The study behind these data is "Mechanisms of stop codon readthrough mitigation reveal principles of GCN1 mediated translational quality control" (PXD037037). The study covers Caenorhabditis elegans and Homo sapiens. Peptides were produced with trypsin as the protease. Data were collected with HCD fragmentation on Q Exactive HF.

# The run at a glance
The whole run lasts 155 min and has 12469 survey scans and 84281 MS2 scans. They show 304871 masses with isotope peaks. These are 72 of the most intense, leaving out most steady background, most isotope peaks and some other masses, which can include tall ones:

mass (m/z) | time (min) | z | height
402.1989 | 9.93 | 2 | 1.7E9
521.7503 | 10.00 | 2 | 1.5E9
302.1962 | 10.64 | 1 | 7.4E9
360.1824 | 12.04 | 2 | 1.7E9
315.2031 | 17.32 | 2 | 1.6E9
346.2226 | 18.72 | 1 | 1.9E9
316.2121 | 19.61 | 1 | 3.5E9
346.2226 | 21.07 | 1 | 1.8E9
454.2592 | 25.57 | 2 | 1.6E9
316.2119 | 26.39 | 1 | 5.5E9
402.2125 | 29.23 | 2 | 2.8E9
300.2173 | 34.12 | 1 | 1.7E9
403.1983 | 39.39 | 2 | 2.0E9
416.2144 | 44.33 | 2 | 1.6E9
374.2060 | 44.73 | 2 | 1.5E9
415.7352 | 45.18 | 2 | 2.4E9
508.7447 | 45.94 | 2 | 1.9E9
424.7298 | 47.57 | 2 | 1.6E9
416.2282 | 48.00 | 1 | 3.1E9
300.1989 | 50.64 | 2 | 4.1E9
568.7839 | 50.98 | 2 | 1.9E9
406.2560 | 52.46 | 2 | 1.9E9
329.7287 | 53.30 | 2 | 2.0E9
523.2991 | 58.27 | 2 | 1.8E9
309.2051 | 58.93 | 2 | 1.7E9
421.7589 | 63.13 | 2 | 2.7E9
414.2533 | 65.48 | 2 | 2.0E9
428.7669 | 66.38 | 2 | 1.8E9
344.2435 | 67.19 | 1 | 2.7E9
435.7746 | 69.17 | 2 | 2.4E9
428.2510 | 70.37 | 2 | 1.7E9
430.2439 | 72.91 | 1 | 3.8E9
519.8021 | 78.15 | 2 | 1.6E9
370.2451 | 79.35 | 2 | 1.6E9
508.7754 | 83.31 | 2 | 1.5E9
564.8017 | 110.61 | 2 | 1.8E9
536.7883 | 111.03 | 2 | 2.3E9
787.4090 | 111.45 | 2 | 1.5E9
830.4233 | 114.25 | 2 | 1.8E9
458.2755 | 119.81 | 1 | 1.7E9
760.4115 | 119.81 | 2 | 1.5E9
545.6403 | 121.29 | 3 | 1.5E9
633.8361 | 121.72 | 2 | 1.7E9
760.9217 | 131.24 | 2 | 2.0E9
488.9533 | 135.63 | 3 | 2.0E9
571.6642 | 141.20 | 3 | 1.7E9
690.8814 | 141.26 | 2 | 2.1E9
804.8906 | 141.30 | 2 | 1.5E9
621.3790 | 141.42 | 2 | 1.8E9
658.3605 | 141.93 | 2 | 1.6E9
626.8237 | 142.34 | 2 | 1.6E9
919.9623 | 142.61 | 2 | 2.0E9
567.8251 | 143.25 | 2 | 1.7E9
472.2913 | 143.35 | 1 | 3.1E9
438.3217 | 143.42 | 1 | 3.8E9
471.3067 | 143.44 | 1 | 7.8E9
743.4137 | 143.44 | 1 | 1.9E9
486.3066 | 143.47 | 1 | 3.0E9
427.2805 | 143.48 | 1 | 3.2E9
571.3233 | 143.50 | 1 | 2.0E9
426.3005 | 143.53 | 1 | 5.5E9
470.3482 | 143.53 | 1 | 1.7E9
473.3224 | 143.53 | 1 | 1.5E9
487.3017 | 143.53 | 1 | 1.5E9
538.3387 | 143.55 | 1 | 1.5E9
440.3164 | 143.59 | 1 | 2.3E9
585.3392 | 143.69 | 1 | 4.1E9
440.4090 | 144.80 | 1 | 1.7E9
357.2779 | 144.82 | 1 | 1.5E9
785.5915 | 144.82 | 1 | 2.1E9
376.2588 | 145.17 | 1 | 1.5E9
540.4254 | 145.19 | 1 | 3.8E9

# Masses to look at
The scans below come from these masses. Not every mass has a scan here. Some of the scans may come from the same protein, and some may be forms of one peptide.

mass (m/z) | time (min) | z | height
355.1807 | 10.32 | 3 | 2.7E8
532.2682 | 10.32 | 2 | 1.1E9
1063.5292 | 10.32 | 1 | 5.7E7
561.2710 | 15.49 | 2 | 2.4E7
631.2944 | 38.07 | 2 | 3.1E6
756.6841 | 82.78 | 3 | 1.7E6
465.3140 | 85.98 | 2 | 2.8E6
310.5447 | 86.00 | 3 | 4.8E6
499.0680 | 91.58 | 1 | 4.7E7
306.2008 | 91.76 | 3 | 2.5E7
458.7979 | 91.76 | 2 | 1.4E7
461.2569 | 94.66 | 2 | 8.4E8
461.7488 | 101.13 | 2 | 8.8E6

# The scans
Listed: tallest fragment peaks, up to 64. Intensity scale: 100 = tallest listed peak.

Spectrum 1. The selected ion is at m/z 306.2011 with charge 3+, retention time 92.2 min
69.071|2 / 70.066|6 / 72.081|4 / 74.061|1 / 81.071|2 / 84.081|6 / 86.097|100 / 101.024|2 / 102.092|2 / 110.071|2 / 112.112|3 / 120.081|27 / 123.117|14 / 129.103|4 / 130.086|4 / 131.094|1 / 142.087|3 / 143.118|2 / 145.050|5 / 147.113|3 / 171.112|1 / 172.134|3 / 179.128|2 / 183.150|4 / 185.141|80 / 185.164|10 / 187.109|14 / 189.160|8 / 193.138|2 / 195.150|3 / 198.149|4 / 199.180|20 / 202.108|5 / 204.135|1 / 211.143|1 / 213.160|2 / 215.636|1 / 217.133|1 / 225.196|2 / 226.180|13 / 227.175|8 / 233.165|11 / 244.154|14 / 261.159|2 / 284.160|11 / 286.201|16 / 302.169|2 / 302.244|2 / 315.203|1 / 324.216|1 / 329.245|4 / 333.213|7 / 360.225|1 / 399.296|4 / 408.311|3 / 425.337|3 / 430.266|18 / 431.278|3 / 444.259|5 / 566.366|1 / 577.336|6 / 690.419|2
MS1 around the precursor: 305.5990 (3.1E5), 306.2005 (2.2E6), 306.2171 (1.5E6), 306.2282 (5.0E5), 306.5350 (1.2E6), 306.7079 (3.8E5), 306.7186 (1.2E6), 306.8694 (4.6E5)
Sequences that fit:
* LILFPK(+58.01)K, 70%
* another sequence or form, 30%
From: Large ribosomal subunit protein eL13 (rpl-13, P91128), if the peptide is right
Annotated peaks:
| m/z | ion |
|---|---|
| 70.066 | imm. P |
| 74.061 | y1++ |
| 84.081 | imm. K-NH3 |
| 86.097 | imm. L/I |
| 120.081 | imm. F |
| 129.103 | y1-H2O+ |
| 130.086 | y1-NH3+ |
| 147.113 | y1+ |
| 199.180 | a2+ |
| 215.636 | y3++ |
| 227.175 | b2+ |
| 233.165 | int LF-CO |
| 261.159 | int LF |
| 284.160 | int PK(+58.01) |
| 315.203 | y2-H2O+ |
| 333.213 | y2+ |
| 430.266 | y3+ |
| 566.366 | b5-H2O+ |
| 577.336 | y4+ |
| 690.419 | y5+ |

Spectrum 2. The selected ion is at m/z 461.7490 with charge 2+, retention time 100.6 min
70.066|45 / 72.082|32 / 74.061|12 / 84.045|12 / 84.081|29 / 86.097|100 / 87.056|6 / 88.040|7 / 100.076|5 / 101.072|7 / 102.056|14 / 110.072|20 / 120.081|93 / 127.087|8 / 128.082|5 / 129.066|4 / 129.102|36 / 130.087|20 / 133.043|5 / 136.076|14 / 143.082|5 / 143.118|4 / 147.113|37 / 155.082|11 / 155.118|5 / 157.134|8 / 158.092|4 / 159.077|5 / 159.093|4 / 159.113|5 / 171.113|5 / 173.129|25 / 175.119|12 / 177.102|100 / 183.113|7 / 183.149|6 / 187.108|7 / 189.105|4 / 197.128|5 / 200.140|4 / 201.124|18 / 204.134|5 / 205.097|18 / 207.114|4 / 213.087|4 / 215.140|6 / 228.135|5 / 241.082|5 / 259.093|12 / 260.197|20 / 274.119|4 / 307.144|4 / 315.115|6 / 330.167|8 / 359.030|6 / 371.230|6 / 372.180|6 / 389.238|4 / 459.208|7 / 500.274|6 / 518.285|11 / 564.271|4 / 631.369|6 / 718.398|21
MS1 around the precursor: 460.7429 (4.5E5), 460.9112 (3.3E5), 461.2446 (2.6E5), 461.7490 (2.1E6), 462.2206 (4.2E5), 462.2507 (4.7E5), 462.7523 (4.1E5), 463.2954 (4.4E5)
Sequences that fit:
* GFSLQ(+0.98)ELK, 99%
From: Large ribosomal subunit protein eL13 (rpl-13, P91128)
Annotated peaks:
| m/z | ion |
|---|---|
| 84.045 | imm. E-H2O |
| 84.081 | imm. K-NH3 |
| 86.097 | imm. L/I |
| 102.056 | imm. E |
| 120.081 | imm. F |
| 129.102 | y1-H2O+ |
| 130.087 | y1-NH3+ |
| 147.113 | y1+ |
| 173.129 | int SL-CO |
| 177.102 | a2+ |
| 183.113 | int SL-H2O |
| 201.124 | int SL |
| 205.097 | b2+ |
| 241.082 | int Q(+0.98)E-H2O |
| 259.093 | int Q(+0.98)E |
| 260.197 | y2+ |
| 274.119 | b3-H2O+ |
| 330.167 | int SLQ(+0.98) |
| 371.230 | y3-H2O+ |
| 389.238 | y3+ |
| 459.208 | int SLQ(+0.98)E |
| 500.274 | y4-H2O+ |
| 518.285 | y4+ |
| 631.369 | y5+ |
| 718.398 | y6+ |

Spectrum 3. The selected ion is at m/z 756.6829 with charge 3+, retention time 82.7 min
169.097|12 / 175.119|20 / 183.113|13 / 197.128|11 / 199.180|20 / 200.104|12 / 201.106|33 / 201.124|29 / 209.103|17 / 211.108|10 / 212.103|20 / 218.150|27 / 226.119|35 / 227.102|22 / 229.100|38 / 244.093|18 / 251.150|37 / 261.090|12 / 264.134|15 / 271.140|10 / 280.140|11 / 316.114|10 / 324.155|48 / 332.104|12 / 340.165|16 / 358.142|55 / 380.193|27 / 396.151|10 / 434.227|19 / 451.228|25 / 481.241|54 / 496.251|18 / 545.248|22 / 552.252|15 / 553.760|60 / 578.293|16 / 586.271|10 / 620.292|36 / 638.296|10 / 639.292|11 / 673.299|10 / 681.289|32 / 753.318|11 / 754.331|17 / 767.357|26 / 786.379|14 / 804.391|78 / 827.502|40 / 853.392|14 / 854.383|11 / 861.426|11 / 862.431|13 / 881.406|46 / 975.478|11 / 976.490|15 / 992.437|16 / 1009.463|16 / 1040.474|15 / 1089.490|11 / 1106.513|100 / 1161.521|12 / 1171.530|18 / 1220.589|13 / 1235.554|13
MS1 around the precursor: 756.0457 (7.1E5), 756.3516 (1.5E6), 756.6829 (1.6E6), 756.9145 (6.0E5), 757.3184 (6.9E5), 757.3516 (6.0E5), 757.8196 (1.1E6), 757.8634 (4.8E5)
Sequences that fit:
* LHETPPEPMEPQNFGESEAK isolated at M+1, 99%
From: Conserved oligomeric Golgi complex subunit 8 (cogc-8, O44502)
Annotated peaks:
| m/z | ion |
|---|---|
| 201.106 | int PM-CO |
| 201.124 | y2-NH3+ |
| 209.103 | y4-NH3++ |
| 218.150 | y2+ |
| 226.119 | int PQ |
| 227.102 | int PE |
| 229.100 | int PM |
| 251.150 | b2+ |
| 261.090 | int ME |
| 324.155 | int PPE |
| 358.142 | int EPM |
| 380.193 | b3+ |
| 434.227 | y4+ |
| 451.228 | b8++ |
| 481.241 | b4+ |
| 552.252 | int PPEPM |
| 553.760 | y10++ |
| 578.293 | b5+ |
| 620.292 | y6+ |
| 673.299 | int PQNFGE |
| 681.289 | int PPEPME |
| 767.357 | y7+ |
| 786.379 | b7-H2O+ |
| 804.391 | b7+ |
| 881.406 | y8+ |
| 992.437 | y9-NH3+ |
| 1009.463 | y9+ |
| 1089.490 | y10-NH3+ |
| 1106.513 | y10+ |
| 1161.521 | b10+ |
| 1235.554 | y11+ |

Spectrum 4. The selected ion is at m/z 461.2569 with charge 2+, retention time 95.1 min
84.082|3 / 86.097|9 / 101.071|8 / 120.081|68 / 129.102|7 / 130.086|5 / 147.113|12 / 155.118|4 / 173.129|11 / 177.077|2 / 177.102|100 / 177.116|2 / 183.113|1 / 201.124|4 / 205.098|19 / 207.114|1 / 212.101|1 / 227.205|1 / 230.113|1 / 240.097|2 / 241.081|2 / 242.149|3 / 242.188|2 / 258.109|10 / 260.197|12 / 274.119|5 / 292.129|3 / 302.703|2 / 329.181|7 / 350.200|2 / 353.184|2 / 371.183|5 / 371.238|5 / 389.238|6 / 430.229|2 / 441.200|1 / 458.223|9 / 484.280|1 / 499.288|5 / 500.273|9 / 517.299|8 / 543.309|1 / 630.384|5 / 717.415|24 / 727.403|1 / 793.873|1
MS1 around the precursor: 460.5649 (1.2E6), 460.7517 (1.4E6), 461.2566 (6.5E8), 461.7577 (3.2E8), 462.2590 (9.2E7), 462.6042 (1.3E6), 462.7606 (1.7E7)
Compared with scan 2, the neutral mass is about 0.98 Da lighter. Recurring here: scan 2's b2+, y1+, y2+ and y3+. Shifted by that mass: that scan's y4+ to 517.299, y5+ to 630.384, y6+ to 717.415.
Sequences that fit:
* GFSLQELK, 99%
From: Large ribosomal subunit protein eL13 (rpl-13, P91128)
Annotated peaks:
| m/z | ion |
|---|---|
| 84.082 | imm. K-NH3 |
| 86.097 | imm. L/I |
| 101.071 | imm. Q |
| 120.081 | imm. F |
| 129.102 | y1-H2O+ |
| 130.086 | y1-NH3+ |
| 147.113 | y1+ |
| 173.129 | int SL-CO |
| 177.102 | a2+ |
| 183.113 | int SL-H2O |
| 201.124 | int SL |
| 205.098 | b2+ |
| 230.113 | int QE-CO |
| 240.097 | int QE-H2O |
| 242.149 | int LQ |
| 242.188 | y2-H2O+ |
| 258.109 | int QE |
| 260.197 | y2+ |
| 274.119 | b3-H2O+ |
| 292.129 | b3+ |
| 329.181 | int SLQ |
| 389.238 | y3+ |
| 458.223 | int SLQE |
| 484.280 | int LQEL |
| 499.288 | y4-H2O+ |
| 500.273 | y4-NH3+ |
| 517.299 | y4+ |
| 630.384 | y5+ |
| 717.415 | y6+ |

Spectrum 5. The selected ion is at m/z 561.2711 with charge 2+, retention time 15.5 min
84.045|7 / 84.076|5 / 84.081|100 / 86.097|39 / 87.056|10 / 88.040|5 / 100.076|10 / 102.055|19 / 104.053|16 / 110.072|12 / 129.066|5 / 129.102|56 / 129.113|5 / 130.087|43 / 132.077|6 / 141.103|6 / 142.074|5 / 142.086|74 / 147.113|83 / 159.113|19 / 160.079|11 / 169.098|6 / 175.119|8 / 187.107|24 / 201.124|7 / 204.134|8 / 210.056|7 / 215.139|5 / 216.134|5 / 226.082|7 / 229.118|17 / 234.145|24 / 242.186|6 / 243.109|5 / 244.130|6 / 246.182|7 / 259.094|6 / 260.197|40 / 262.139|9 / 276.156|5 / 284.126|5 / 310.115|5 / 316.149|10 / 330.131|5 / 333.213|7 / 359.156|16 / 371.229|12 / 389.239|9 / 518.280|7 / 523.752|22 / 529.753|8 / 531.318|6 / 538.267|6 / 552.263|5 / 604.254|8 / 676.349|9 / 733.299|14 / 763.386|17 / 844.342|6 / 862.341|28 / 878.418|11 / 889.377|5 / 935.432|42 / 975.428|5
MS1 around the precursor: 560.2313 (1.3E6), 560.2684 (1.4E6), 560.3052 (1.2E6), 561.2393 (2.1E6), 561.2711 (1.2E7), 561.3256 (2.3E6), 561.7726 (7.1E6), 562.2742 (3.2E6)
Sequences that fit:
* K(+58.01)GDSSAEELK, 75%
* another sequence or form, 25%
From: Large ribosomal subunit protein eL13 (rpl-13, P91128) (or a close relative), if the peptide is right
Annotated peaks:
| m/z | ion |
|---|---|
| 84.045 | imm. E-H2O |
| 84.081 | imm. K-NH3 |
| 86.097 | imm. L/I |
| 88.040 | imm. D |
| 102.055 | imm. E |
| 129.102 | y1-H2O+ |
| 130.087 | y1-NH3+ |
| 147.113 | y1+ |
| 159.113 | a1+ |
| 216.134 | a2+ |
| 242.186 | y2-H2O+ |
| 244.130 | b2+ |
| 259.094 | int EE |
| 260.197 | y2+ |
| 330.131 | int AEE |
| 359.156 | b3+ |
| 371.229 | y3-H2O+ |
| 389.239 | y3+ |
| 518.280 | y4+ |
| 552.263 | precursor-H2O++ |
| 604.254 | b6+ |
| 676.349 | y6+ |
| 733.299 | b7+ |
| 763.386 | y7+ |
| 862.341 | b8+ |
| 878.418 | y8+ |
| 935.432 | y9+ |
| 975.428 | b9+ |

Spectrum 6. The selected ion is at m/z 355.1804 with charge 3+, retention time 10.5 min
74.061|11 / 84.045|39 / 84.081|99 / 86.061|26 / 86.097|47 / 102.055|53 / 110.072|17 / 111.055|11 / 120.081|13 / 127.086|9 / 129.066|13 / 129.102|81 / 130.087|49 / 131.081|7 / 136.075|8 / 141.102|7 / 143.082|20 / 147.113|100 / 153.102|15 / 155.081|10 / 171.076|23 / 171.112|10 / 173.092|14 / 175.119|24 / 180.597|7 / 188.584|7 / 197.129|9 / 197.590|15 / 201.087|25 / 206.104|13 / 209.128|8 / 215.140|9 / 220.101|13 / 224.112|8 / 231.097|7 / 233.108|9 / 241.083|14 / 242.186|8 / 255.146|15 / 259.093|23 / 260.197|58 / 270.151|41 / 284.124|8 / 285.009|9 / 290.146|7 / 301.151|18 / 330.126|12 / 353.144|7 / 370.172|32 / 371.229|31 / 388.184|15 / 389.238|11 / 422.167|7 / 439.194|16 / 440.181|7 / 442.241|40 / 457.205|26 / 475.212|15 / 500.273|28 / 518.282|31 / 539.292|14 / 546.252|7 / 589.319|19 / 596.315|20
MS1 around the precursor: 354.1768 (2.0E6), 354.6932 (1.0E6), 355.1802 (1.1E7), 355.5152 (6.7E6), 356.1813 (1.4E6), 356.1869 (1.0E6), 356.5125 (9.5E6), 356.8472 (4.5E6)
Sequences that fit:
* KGDSSAEELK, 99%
From: Large ribosomal subunit protein eL13 (rpl-13, P91128) (or a close relative)
Annotated peaks:
| m/z | ion |
|---|---|
| 74.061 | y1++ |
| 84.045 | imm. E-H2O |
| 84.081 | imm. K-NH3 |
| 86.097 | imm. L/I |
| 102.055 | imm. E |
| 129.102 | y1-H2O+ |
| 130.087 | y1-NH3+ |
| 147.113 | y1+ |
| 242.186 | y2-H2O+ |
| 260.197 | y2+ |
| 284.124 | b3-NH3+ |
| 301.151 | b3+ |
| 370.172 | b4-H2O+ |
| 371.229 | y3-H2O+ |
| 388.184 | b4+ |
| 389.238 | y3+ |
| 457.205 | b5-H2O+ |
| 475.212 | b5+ |
| 500.273 | y4-H2O+ |
| 518.282 | y4+ |
| 546.252 | b6+ |
| 589.319 | y5+ |

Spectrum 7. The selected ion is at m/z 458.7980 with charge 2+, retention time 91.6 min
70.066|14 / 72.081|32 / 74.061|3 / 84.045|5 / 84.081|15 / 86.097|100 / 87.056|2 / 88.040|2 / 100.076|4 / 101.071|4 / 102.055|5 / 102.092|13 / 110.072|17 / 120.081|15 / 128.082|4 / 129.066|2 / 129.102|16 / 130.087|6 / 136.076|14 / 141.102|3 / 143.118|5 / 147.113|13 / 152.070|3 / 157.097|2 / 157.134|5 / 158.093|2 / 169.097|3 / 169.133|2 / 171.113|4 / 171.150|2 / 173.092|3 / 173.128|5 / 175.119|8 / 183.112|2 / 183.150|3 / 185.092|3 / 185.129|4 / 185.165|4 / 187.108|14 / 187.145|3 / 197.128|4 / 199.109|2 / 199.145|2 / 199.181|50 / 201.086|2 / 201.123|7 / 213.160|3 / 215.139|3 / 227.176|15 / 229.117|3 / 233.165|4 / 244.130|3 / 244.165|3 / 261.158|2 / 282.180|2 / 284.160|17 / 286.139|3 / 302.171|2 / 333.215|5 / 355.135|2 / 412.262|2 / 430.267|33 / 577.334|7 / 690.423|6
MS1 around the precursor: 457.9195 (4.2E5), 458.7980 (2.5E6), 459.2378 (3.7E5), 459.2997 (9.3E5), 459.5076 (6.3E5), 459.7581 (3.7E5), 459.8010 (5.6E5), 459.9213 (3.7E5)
Sequences that fit:
* LILFPK(+58.01)K, 75%
* another sequence or form, 25%
From: Large ribosomal subunit protein eL13 (rpl-13, P91128), if the peptide is right
Annotated peaks:
| m/z | ion |
|---|---|
| 70.066 | imm. P |
| 84.081 | imm. K-NH3 |
| 86.097 | imm. L/I |
| 120.081 | imm. F |
| 129.102 | y1-H2O+ |
| 130.087 | y1-NH3+ |
| 147.113 | y1+ |
| 199.181 | a2+ |
| 227.176 | b2+ |
| 233.165 | int LF-CO |
| 261.158 | int LF |
| 284.160 | int PK(+58.01) |
| 333.215 | y2+ |
| 430.267 | y3+ |
| 577.334 | y4+ |
| 690.423 | y5+ |

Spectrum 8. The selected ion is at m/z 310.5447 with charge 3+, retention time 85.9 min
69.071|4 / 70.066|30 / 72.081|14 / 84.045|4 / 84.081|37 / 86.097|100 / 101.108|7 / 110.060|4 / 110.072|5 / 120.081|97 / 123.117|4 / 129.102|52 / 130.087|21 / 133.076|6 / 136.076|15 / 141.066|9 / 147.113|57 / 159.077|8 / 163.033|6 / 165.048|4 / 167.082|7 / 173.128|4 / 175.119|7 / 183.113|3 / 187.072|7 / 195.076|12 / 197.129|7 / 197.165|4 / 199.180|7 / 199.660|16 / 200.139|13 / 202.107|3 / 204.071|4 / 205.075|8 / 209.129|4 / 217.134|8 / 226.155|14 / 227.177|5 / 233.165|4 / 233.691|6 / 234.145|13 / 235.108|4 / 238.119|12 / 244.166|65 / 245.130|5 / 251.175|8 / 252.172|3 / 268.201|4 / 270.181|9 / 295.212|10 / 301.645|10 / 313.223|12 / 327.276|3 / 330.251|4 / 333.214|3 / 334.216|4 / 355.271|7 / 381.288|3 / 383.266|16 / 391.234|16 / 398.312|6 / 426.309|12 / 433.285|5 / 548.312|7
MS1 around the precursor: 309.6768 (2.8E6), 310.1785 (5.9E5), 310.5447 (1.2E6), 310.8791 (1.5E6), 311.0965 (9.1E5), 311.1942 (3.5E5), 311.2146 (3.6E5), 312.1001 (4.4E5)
Sequences that fit:
* AKLILFPK, 99%
From: Large ribosomal subunit protein eL13 (rpl-13, P91128)
Annotated peaks:
| m/z | ion |
|---|---|
| 70.066 | imm. P |
| 84.081 | imm. K-NH3 |
| 86.097 | imm. L/I |
| 101.108 | imm. K |
| 120.081 | imm. F |
| 129.102 | y1-H2O+ |
| 130.087 | y1-NH3+ |
| 147.113 | y1+ |
| 183.113 | b2-NH3+ |
| 199.180 | int LI-CO |
| 200.139 | b2+ |
| 217.134 | int FP-CO |
| 226.155 | y2-H2O+ |
| 227.177 | int LI |
| 244.166 | y2+ |
| 245.130 | int FP |
| 295.212 | b3-H2O+ |
| 313.223 | b3+ |
| 355.271 | int KLI |
| 391.234 | y3+ |
| 398.312 | a4+ |
| 426.309 | b4+ |

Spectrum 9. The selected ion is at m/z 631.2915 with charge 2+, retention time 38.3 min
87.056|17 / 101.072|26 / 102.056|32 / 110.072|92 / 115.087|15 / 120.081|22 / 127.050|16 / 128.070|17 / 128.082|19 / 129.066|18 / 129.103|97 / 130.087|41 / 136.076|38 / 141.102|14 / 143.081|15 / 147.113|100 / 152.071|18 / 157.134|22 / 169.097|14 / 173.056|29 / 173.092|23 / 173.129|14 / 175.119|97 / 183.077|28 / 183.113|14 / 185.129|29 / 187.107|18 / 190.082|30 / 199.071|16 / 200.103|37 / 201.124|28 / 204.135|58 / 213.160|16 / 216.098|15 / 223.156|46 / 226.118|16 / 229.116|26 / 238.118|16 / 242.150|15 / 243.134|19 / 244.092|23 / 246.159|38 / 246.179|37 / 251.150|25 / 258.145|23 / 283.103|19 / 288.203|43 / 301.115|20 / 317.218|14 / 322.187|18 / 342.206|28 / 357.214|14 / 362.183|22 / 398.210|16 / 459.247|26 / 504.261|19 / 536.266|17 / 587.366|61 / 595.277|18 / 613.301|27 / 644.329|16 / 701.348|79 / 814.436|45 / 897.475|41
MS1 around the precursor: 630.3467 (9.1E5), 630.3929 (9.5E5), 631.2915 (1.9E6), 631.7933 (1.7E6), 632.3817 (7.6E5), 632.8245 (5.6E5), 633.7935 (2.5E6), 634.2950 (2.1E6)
Sequences that fit:
* GN(+0.98)QM(+15.99)LGNAHFR, 95%
From: Large ribosomal subunit protein eL13 (rpl-13, P91128)
Annotated peaks:
| m/z | ion |
|---|---|
| 87.056 | imm. N |
| 101.072 | imm. Q |
| 110.072 | imm. H |
| 120.081 | imm. F |
| 173.056 | b2+ |
| 175.119 | y1+ |
| 283.103 | b3-H2O+ |
| 301.115 | b3+ |
| 322.187 | y2+ |
| 459.247 | y3+ |
| 644.329 | y5+ |
| 701.348 | y6+ |
| 814.436 | y7+ |
| 897.475 | y8-CH4SO+ |

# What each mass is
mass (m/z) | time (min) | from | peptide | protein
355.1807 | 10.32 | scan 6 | KGDSSAEELK | rpl-13 (or a close relative)
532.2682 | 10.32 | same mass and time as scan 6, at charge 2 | KGDSSAEELK | rpl-13 (or a close relative)
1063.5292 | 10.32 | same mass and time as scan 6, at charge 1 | KGDSSAEELK | rpl-13 (or a close relative)
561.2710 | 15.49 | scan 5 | K(+58.01)GDSSAEELK (uncertain) | rpl-13 (or a close relative), if the peptide is right
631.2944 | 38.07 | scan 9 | GN(+0.98)QM(+15.99)LGNAHFR | rpl-13
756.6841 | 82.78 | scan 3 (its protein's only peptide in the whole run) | LHETPPEPMEPQNFGESEAK isolated at M+1 | cogc-8 (rests on one peptide)
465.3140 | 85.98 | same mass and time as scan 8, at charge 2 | AKLILFPK | rpl-13
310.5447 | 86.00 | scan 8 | AKLILFPK | rpl-13
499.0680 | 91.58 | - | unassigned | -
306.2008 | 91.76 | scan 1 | LILFPK(+58.01)K (uncertain) | rpl-13, if the peptide is right
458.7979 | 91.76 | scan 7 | LILFPK(+58.01)K (uncertain) | rpl-13, if the peptide is right
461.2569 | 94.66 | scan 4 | GFSLQELK | rpl-13
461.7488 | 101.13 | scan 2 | GFSLQ(+0.98)ELK | rpl-13

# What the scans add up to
- Scans 2, 4, 6, 8 and 9: 4 peptides of Large ribosomal subunit protein eL13 (rpl-13, P91128). These scans cover residues 5-15, 75-82, 122-129 and 136-145 of its 207 residues. 1 of the peptides could also come from a close relative. Scans 1, 5 and 7 may belong here too.